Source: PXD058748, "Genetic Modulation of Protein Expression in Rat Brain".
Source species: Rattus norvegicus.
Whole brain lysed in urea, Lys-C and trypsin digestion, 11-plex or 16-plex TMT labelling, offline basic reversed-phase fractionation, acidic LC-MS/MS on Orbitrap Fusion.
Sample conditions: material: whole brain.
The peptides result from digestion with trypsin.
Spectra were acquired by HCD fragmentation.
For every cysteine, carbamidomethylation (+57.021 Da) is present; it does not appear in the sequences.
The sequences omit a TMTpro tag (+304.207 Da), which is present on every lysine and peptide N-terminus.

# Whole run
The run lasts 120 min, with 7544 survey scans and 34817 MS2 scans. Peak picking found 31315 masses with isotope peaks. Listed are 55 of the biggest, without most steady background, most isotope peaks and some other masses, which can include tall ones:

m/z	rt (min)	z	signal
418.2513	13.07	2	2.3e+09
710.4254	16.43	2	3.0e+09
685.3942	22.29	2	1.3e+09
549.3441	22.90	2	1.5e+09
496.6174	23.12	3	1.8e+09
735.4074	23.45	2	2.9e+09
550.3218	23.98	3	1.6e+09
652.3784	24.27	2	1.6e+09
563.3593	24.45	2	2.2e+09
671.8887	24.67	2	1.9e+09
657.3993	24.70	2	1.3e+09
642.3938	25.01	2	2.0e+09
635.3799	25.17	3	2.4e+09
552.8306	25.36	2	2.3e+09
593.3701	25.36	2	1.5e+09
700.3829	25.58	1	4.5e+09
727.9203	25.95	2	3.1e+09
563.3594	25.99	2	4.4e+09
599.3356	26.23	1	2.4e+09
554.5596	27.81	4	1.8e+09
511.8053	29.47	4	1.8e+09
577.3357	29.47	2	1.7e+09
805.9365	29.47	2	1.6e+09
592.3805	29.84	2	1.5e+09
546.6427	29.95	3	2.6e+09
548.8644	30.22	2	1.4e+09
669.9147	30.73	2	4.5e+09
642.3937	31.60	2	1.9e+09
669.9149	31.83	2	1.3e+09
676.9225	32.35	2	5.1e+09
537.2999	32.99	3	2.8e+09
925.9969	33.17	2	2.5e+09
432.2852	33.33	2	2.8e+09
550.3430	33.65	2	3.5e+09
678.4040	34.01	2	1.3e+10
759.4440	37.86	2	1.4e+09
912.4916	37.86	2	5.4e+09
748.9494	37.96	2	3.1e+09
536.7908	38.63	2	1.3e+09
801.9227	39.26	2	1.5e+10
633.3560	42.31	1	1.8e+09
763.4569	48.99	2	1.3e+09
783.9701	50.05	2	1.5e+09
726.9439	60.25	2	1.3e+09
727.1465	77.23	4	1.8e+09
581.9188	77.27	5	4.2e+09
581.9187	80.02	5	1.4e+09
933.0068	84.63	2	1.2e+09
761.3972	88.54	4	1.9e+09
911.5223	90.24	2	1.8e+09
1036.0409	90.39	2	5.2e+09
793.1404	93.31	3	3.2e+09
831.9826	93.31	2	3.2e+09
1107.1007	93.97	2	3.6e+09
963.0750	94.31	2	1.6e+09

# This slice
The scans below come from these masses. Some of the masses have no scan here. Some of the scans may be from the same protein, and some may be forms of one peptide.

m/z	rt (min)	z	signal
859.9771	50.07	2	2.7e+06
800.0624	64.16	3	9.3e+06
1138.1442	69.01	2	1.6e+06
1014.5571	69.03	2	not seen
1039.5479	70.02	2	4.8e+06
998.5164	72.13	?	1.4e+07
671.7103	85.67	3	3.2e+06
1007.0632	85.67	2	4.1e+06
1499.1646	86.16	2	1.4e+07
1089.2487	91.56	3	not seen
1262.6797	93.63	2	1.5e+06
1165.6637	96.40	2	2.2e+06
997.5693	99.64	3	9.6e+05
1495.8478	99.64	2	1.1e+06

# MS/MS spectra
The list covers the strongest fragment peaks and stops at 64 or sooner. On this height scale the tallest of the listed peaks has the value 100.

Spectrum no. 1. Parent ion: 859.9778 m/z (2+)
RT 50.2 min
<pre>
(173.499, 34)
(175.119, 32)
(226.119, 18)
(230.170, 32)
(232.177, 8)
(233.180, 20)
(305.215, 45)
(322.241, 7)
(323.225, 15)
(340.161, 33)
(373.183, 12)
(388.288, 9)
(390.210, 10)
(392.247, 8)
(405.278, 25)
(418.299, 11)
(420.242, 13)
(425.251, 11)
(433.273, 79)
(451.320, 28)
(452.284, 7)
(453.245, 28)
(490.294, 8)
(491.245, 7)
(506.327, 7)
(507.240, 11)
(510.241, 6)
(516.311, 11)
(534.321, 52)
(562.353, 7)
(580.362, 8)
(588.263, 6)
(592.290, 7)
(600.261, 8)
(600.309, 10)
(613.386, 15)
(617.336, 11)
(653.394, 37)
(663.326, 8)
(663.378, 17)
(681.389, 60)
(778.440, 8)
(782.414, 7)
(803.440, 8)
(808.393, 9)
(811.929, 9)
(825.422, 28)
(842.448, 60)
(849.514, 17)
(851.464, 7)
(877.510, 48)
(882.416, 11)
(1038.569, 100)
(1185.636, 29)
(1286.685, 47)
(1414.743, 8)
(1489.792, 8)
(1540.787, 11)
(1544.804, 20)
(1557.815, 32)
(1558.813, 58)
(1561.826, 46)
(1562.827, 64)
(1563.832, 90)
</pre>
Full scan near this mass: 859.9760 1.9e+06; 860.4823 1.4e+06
Peptide: QTFPVPQNISQR
Certainty: 0.99
Also possible: n/a
Identified fragments:
- 175.12: y1
- 390.21: y3
- 617.34: y5
- 842.45: y7
- 1038.57: y9
- 1185.64: y10
- 1286.69: y11
- 433.27: b1
- 534.32: b2
- 681.39: b3
- 778.44: b4
- 877.51: b5
- 373.18: y3-NH3
- 600.31: y5-NH3
- 825.42: y7-NH3
- 516.31: b2-H2O
- 663.38: b3-H2O
- 405.28: a1
- 506.33: a2
- 653.39: a3
- 849.51: a5
- 851.46: precursor-NH3++
- 226.12: internal PQ
- 340.16: internal PQN
- 453.25: internal PQNI
- 305.22: tag ion

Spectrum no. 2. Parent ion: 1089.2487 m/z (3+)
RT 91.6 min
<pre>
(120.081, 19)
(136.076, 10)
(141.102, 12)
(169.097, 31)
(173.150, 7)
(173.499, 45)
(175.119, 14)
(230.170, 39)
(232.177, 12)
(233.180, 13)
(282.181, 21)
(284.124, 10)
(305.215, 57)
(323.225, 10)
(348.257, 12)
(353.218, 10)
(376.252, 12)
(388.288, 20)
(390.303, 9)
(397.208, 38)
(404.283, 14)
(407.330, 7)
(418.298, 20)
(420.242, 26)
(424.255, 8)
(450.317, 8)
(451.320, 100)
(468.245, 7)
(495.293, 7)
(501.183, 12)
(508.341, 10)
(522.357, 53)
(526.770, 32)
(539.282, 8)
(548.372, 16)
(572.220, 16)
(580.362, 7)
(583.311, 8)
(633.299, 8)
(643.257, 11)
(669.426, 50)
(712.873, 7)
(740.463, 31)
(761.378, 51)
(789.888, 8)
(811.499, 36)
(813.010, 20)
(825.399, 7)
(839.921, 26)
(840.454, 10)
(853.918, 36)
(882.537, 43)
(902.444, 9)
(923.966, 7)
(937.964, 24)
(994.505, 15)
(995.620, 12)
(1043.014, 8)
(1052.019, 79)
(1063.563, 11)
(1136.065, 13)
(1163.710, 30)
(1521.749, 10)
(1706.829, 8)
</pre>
Peptide: DYTRPDLPSGDGQPALDPAIAAAFAK
Certainty: 0.99
Also possible: n/a
Identified fragments:
- 451.32: y1
- 522.36: y2
- 669.43: y3
- 740.46: y4
- 811.50: y5
- 882.54: y6
- 995.62: y7
- 1163.71: y9
- 420.24: b1
- 840.45: b4
- 526.77: b6++
- 1521.75: b11
- 761.38: b11++
- 789.89: b12++
- 1706.83: b13
- 853.92: b13++
- 902.44: b14++
- 937.96: b15++
- 994.51: b16++
- 1052.02: b17++
- 1136.07: b19++
- 1043.01: b17-H2O++
- 141.10: internal PA-CO
- 169.10: internal PA
- 282.18: internal PAL
- 284.12: internal DPA
- 353.22: internal PAIA
- 397.21: internal PALD
- 424.26: internal PAIAA
- 495.29: internal PAIAAA
- 120.08: imm(F)
- 136.08: imm(Y)
- 305.22: tag ion

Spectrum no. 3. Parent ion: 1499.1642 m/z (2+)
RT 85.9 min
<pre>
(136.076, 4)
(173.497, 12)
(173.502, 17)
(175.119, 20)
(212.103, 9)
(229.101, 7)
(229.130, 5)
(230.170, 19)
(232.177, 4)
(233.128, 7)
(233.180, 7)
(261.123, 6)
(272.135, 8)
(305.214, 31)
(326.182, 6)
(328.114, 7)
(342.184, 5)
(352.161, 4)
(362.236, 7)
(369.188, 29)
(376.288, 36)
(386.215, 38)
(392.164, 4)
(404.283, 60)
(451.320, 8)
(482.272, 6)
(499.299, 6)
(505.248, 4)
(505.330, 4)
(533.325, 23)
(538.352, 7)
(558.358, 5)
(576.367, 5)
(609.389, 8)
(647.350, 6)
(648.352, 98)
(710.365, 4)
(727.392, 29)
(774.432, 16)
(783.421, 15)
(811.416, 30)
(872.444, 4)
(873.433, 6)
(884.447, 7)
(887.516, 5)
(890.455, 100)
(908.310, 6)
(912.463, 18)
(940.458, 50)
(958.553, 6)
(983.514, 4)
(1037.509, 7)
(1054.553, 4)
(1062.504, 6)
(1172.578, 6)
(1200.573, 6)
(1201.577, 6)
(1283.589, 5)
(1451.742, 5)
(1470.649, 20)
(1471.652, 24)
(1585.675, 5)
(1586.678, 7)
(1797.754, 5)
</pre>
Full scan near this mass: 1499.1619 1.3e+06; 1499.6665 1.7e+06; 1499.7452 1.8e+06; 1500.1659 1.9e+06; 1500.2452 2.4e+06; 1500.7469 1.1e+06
Peptide: VEDYEPYPDDGMGYGDYPMLPNR
Certainty: 0.99
Also possible: n/a
Identified fragments:
- 175.12: y1
- 386.22: y3
- 499.30: y4
- 727.39: y6
- 890.46: y7
- 1062.50: y9
- 1470.65: y13
- 1585.68: y14
- 1797.75: y16
- 404.28: b1
- 533.33: b2
- 648.35: b3
- 811.42: b4
- 940.46: b5
- 1037.51: b6
- 1200.57: b7
- 272.14: y2-NH3
- 369.19: y3-NH3
- 482.27: y4-NH3
- 710.37: y6-NH3
- 873.43: y7-NH3
- 376.29: a1
- 505.33: a2
- 783.42: a4
- 912.46: a5
- 1172.58: a7
- 212.10: internal PN
- 229.10: internal PM
- 233.13: internal PY-CO
- 261.12: internal PY
- 328.11: internal PDD
- 342.18: internal PML
- 392.16: internal YPM
- 505.25: internal YPML
- 136.08: imm(Y)
- 305.21: tag ion
- 1201.58: b7 M+1
- 1471.65: y13 M+1
- 1586.68: y14 M+1

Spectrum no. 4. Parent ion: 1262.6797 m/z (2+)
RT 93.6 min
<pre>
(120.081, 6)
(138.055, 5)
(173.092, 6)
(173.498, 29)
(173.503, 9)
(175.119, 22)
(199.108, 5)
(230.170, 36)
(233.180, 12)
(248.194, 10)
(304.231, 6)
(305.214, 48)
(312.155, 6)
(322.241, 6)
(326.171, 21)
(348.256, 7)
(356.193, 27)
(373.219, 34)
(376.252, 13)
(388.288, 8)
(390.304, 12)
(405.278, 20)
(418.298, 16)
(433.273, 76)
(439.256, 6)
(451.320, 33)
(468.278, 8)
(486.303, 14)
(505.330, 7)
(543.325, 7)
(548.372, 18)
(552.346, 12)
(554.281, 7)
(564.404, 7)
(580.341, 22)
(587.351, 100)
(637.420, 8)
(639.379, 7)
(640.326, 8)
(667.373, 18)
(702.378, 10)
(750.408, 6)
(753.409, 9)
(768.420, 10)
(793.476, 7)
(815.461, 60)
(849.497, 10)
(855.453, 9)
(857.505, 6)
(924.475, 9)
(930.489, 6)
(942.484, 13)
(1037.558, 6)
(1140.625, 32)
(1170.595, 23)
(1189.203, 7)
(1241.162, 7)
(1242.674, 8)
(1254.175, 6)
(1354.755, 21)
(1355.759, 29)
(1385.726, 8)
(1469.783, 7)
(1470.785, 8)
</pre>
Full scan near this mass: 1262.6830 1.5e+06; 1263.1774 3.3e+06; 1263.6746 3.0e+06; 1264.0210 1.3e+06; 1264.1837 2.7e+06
Peptide: QFSTSSIDLTPLDIDTLPTR
Certainty: 0.99
Also possible: n/a
Identified fragments:
- 175.12: y1
- 373.22: y3
- 486.30: y4
- 587.35: y5
- 702.38: y6
- 815.46: y7
- 930.49: y8
- 1140.63: y10
- 1354.76: y12
- 1469.78: y13
- 433.27: b1
- 580.34: b2
- 667.37: b3
- 768.42: b4
- 855.45: b5
- 942.48: b6
- 1170.60: b8
- 356.19: y3-NH3
- 750.41: b4-H2O
- 924.48: b6-H2O
- 1037.56: b7-H2O
- 405.28: a1
- 552.35: a2
- 639.38: a3
- 199.11: internal TP
- 326.17: internal PLD
- 439.26: internal PLDI
- 554.28: internal PLDID
- 120.08: imm(F)
- 305.21: tag ion
- 1355.76: y12 M+1
- 1470.79: y13 M+1

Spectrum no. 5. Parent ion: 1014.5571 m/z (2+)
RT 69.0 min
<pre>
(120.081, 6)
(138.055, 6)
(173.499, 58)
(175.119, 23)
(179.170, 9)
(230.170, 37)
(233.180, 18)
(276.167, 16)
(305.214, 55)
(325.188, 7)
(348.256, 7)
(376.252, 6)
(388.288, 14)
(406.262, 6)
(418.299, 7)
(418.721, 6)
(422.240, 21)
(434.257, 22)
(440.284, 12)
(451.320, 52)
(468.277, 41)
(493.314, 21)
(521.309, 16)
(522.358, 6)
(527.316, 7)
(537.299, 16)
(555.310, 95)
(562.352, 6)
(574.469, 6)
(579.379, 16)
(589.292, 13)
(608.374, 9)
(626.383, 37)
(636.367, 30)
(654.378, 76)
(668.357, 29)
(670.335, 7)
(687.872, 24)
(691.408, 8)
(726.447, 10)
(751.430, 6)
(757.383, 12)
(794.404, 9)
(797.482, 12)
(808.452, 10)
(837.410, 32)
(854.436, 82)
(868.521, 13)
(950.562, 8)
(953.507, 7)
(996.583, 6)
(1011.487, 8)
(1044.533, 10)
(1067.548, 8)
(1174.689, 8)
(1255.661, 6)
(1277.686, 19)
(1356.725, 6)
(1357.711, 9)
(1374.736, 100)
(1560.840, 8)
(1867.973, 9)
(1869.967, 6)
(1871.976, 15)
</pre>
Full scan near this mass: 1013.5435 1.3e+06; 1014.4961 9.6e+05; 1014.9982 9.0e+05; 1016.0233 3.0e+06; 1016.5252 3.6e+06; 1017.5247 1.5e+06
Peptide: YSVPPINVPPAPSETR
Certainty: 0.99
Also possible: n/a
Identified fragments:
- 175.12: y1
- 276.17: y2
- 589.29: y5
- 757.38: y7
- 854.44: y8
- 953.51: y9
- 1067.55: y10
- 1277.69: y12
- 1374.74: y13
- 687.87: y13++
- 1560.84: y15
- 468.28: b1
- 555.31: b2
- 654.38: b3
- 751.43: b4
- 1174.69: b8
- 837.41: y8-NH3
- 418.72: y8-H2O++
- 1356.73: y13-H2O
- 1357.71: y13-NH3
- 537.30: b2-H2O
- 636.37: b3-H2O
- 440.28: a1
- 527.32: a2
- 626.38: a3
- 325.19: internal PIN
- 422.24: internal PPIN
- 521.31: internal PPINV
- 305.21: tag ion

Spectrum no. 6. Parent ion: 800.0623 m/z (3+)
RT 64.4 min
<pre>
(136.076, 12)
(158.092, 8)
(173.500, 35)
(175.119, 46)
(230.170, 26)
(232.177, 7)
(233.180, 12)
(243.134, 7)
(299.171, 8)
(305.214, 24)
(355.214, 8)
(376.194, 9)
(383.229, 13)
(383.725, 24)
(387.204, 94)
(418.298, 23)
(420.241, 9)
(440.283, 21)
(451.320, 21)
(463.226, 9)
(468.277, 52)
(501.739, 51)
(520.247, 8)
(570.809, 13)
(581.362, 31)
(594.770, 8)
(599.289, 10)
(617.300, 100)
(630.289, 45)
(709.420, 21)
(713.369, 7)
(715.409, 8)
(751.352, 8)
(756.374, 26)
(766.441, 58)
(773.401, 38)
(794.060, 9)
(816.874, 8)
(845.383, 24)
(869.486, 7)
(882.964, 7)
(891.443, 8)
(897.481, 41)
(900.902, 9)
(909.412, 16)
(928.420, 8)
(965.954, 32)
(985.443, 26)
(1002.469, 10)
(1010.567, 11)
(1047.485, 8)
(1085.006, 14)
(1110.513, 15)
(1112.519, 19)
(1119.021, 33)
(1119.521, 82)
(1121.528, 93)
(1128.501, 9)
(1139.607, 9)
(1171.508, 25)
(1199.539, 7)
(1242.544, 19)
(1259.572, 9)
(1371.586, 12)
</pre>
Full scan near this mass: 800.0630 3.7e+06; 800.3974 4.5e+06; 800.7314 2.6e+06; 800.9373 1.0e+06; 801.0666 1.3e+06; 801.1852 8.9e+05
Peptide: YLQGMLEAGEGGDRPGSGGSR
Certainty: 0.99
Also possible: n/a
Identified fragments:
- 175.12: y1
- 376.19: y4
- 463.23: y5
- 520.25: y6
- 617.30: y7
- 773.40: y8
- 387.20: y8++
- 1002.47: y11
- 501.74: y11++
- 594.77: y13++
- 1259.57: y14
- 630.29: y14++
- 751.35: y16++
- 816.87: y17++
- 845.38: y18++
- 909.41: y19++
- 965.95: y20++
- 468.28: b1
- 581.36: b2
- 709.42: b3
- 766.44: b4
- 897.48: b5
- 1010.57: b6
- 1139.61: b7
- 891.44: b14++
- 158.09: y1-NH3
- 599.29: y7-H2O
- 756.37: y8-NH3
- 928.42: y10-NH3
- 985.44: y11-NH3
- 1171.51: y13-NH3
- 1242.54: y14-NH3
- 1371.59: y15-NH3
- 900.90: y19-NH3++
- 440.28: a1
- 869.49: a5
- 794.06: precursor-H2O+++
- 243.13: internal LE
- 299.17: internal LQG
- 136.08: imm(Y)
- 305.21: tag ion

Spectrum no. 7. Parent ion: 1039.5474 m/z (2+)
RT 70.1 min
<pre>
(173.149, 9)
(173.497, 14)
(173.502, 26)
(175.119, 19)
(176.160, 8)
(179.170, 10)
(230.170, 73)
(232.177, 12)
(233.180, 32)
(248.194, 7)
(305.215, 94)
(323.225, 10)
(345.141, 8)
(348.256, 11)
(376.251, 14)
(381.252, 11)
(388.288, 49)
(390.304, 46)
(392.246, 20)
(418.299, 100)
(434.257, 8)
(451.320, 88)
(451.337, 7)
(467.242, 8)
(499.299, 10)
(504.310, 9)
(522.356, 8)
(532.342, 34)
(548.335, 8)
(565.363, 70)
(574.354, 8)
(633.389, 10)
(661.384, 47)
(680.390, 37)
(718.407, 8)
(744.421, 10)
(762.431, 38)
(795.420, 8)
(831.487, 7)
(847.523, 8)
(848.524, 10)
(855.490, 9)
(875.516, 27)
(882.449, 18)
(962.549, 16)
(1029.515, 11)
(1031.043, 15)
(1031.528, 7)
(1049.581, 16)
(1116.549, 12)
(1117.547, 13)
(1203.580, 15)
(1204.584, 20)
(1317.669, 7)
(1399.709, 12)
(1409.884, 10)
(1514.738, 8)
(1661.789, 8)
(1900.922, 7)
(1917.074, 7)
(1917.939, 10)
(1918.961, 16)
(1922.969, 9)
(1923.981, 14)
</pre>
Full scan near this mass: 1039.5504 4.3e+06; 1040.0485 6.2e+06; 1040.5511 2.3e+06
Peptide: LNETLSSFSDDNK
Certainty: 0.99
Also possible: n/a
Identified fragments:
- 451.32: y1
- 565.36: y2
- 680.39: y3
- 795.42: y4
- 882.45: y5
- 1029.52: y6
- 1116.55: y7
- 1203.58: y8
- 418.30: b1
- 532.34: b2
- 661.38: b3
- 762.43: b4
- 875.52: b5
- 962.55: b6
- 1049.58: b7
- 548.34: y2-NH3
- 1399.71: y10-H2O
- 744.42: b4-H2O
- 390.30: a1
- 633.39: a3
- 847.52: a5
- 1031.04: precursor-NH3++
- 345.14: internal NET
- 305.22: tag ion
- 1117.55: y7 M+1
- 1204.58: y8 M+1

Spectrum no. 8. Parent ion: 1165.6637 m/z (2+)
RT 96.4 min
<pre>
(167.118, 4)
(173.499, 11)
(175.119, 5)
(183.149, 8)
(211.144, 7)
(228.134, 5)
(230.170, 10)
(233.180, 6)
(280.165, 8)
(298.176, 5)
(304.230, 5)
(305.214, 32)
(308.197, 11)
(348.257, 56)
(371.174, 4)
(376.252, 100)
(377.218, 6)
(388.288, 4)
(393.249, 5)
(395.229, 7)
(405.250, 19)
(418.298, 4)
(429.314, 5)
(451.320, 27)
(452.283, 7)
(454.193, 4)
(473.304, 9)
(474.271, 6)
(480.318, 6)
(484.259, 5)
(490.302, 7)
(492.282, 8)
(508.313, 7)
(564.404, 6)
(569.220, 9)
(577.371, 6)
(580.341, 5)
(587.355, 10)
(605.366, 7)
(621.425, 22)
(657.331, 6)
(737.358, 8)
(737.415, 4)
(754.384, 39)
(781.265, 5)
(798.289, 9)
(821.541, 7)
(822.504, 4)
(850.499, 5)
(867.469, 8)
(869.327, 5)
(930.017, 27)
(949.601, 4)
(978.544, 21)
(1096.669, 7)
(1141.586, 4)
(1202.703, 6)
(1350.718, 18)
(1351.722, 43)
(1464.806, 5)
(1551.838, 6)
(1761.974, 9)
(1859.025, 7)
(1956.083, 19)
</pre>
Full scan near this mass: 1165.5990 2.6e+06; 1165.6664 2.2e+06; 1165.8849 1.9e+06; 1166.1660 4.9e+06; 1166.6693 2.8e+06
Peptide: APPPLSLPLCILPPGSGSPR
Certainty: 0.90
Also possible: n/a
Identified fragments:
- 175.12: y1
- 657.33: y7
- 754.38: y8
- 867.47: y9
- 1350.72: y13
- 376.25: b1
- 473.30: b2
- 737.36: y8-NH3
- 348.26: a1
- 280.17: internal PLS-H2O
- 298.18: internal PLS
- 308.20: internal PPL
- 371.17: internal PLC
- 395.23: internal PPLS
- 405.25: internal PPPL
- 484.26: internal LPLC
- 492.28: internal PPPLS
- 508.31: internal PPLSL
- 605.37: internal PPPLSL
- 305.21: tag ion

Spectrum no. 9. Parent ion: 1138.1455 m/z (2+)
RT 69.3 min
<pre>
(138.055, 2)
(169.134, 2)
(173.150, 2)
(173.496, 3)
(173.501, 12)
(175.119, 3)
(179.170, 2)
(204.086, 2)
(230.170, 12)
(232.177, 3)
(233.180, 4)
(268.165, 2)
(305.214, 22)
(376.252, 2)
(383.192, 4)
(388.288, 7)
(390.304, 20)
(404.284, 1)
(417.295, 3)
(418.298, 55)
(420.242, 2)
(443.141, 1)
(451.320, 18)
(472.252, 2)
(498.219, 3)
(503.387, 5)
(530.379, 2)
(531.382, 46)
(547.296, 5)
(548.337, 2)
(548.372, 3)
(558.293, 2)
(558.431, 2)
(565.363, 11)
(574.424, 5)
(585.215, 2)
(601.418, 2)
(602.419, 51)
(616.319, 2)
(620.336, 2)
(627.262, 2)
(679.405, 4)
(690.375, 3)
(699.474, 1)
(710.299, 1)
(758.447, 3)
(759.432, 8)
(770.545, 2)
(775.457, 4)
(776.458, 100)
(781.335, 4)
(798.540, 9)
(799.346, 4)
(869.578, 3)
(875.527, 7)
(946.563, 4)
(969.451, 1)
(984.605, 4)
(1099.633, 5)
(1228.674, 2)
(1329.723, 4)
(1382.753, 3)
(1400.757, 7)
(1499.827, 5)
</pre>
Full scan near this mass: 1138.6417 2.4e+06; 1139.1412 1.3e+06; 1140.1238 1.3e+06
Peptide: LIAPVADDETAVPNNK
Certainty: 0.99
Also possible: n/a
Identified fragments:
- 451.32: y1
- 565.36: y2
- 679.41: y3
- 776.46: y4
- 875.53: y5
- 946.56: y6
- 418.30: b1
- 531.38: b2
- 602.42: b3
- 699.47: b4
- 798.54: b5
- 869.58: b6
- 984.61: b7
- 1099.63: b8
- 1228.67: b9
- 1329.72: b10
- 1400.76: b11
- 1499.83: b12
- 548.34: y2-NH3
- 758.45: y4-H2O
- 759.43: y4-NH3
- 1382.75: b11-H2O
- 390.30: a1
- 503.39: a2
- 574.42: a3
- 770.55: a5
- 268.17: internal APV
- 383.19: internal PVAD
- 498.22: internal PVADD
- 627.26: internal PVADDE
- 305.21: tag ion

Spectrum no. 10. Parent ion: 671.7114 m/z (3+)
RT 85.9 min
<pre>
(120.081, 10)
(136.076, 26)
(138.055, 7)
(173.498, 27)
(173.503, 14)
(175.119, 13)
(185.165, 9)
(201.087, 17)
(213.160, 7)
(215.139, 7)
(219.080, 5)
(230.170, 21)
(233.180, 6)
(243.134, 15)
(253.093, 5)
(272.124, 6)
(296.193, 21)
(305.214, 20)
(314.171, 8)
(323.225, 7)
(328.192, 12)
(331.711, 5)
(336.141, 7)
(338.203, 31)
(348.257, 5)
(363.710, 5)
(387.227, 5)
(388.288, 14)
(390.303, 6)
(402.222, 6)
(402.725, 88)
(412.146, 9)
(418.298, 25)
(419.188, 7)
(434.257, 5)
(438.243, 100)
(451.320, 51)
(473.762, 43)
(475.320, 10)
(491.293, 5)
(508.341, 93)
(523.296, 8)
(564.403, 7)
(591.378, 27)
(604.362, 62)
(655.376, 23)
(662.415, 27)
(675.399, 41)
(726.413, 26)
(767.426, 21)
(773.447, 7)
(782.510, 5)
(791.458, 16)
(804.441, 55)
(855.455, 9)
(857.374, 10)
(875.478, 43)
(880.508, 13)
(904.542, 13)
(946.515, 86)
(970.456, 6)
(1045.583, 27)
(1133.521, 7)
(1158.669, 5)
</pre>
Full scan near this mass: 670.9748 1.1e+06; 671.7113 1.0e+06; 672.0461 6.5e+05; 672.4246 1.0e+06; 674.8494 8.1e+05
Peptide: IGEAEAAVIEAM[+15.9949]GK
Certainty: 0.99
Also possible: n/a
Identified fragments:
- 451.32: y1
- 508.34: y2
- 655.38: y3
- 328.19: y3++
- 726.41: y4
- 363.71: y4++
- 855.46: y5
- 418.30: b1
- 475.32: b2
- 604.36: b3
- 675.40: b4
- 804.44: b5
- 875.48: b6
- 946.52: b7
- 1045.58: b8
- 1158.67: b9
- 591.38: y3-CH4SO
- 296.19: y3-CH4SO++
- 662.42: y4-CH4SO
- 331.71: y4-CH4SO++
- 791.46: y5-CH4SO
- 904.54: y6-CH4SO
- 390.30: a1
- 185.17: internal VI-CO
- 201.09: internal EA
- 213.16: internal VI
- 215.14: internal IE-CO
- 219.08: internal AM[+15.9949]
- 243.13: internal IE
- 272.12: internal AEA
- 314.17: internal IEA
- 305.21: tag ion

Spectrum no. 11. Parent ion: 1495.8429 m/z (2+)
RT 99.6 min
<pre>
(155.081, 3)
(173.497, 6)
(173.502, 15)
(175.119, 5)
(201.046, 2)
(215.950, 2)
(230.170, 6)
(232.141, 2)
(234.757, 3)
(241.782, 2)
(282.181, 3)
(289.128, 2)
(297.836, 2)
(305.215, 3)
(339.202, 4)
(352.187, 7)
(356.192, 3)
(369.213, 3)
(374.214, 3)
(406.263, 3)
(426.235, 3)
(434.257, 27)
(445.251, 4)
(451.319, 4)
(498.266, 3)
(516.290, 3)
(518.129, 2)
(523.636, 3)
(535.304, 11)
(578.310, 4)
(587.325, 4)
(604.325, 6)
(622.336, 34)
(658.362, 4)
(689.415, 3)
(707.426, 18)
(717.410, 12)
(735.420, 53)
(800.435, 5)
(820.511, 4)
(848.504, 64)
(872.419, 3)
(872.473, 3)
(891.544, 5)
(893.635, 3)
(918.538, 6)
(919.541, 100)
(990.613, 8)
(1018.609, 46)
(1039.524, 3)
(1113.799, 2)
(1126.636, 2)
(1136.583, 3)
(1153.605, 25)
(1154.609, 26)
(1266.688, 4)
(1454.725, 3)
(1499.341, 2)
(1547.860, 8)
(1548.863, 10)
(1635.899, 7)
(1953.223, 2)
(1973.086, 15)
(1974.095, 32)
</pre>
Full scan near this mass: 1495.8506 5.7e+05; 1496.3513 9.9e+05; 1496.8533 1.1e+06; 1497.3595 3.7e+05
Peptide: ETSLLAVPGALSPLAIPNAAAAAAAAAAGR
Certainty: 0.90
Also possible: n/a
Identified fragments:
- 175.12: y1
- 232.14: y2
- 374.21: y4
- 445.25: y5
- 516.29: y6
- 587.33: y7
- 658.36: y8
- 800.44: y10
- 1153.61: y14
- 1266.69: y15
- 1547.86: y18
- 1973.09: y23
- 434.26: b1
- 535.30: b2
- 622.34: b3
- 735.42: b4
- 848.50: b5
- 919.54: b6
- 1018.61: b7
- 1039.52: y13-NH3
- 1136.58: y14-NH3
- 604.33: b3-H2O
- 717.41: b4-H2O
- 406.26: a1
- 707.43: a4
- 820.51: a5
- 891.54: a6
- 990.61: a7
- 155.08: internal PG
- 282.18: internal PLA
- 339.20: internal PGAL
- 369.21: internal ALSP
- 426.24: internal PGALS
- 305.22: tag ion
- 1154.61: y14 M+1
- 1548.86: y18 M+1
- 1974.10: y23 M+1

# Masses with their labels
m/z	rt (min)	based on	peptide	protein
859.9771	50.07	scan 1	QTFPVPQNISQR	Grid2
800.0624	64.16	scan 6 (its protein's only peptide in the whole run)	YLQGMLEAGEGGDRPGSGGSR	Pdlim4 (rests on one peptide)
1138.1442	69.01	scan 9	LIAPVADDETAVPNNK	Ldhb
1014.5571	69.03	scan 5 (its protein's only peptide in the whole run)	YSVPPINVPPAPSETR	Dhx57 (rests on one peptide)
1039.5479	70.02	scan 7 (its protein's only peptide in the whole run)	LNETLSSFSDDNK	Usp47 (rests on one peptide)
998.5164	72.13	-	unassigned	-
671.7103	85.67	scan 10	IGEAEAAVIEAM[+15.9949]GK	Flot2
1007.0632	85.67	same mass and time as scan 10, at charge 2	IGEAEAAVIEAM[+15.9949]GK	Flot2
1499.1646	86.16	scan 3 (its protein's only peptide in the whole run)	VEDYEPYPDDGMGYGDYPMLPNR	Ndufb8 (rests on one peptide)
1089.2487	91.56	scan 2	DYTRPDLPSGDGQPALDPAIAAAFAK	Ptbp2
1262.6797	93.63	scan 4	QFSTSSIDLTPLDIDTLPTR	Grid2
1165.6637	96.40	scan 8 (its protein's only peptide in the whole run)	APPPLSLPLCILPPGSGSPR	Paxx (rests on one peptide)
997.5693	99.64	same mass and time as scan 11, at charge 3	ETSLLAVPGALSPLAIPNAAAAAAAAAAGR	Ptbp2
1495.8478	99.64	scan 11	ETSLLAVPGALSPLAIPNAAAAAAAAAAGR	Ptbp2

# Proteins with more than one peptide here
- Scans 1 and 4: 2 peptides of Glutamate receptor ionotropic, delta-2 (Grid2, Q63226). These scans cover residues 286-297 and 894-913 of its 1007 residues.
- Scans 2 and 11: 2 peptides of Polypyrimidine tract-binding protein 2 (Ptbp2, Q66H20). These scans cover residues 271-326 of its 531 residues.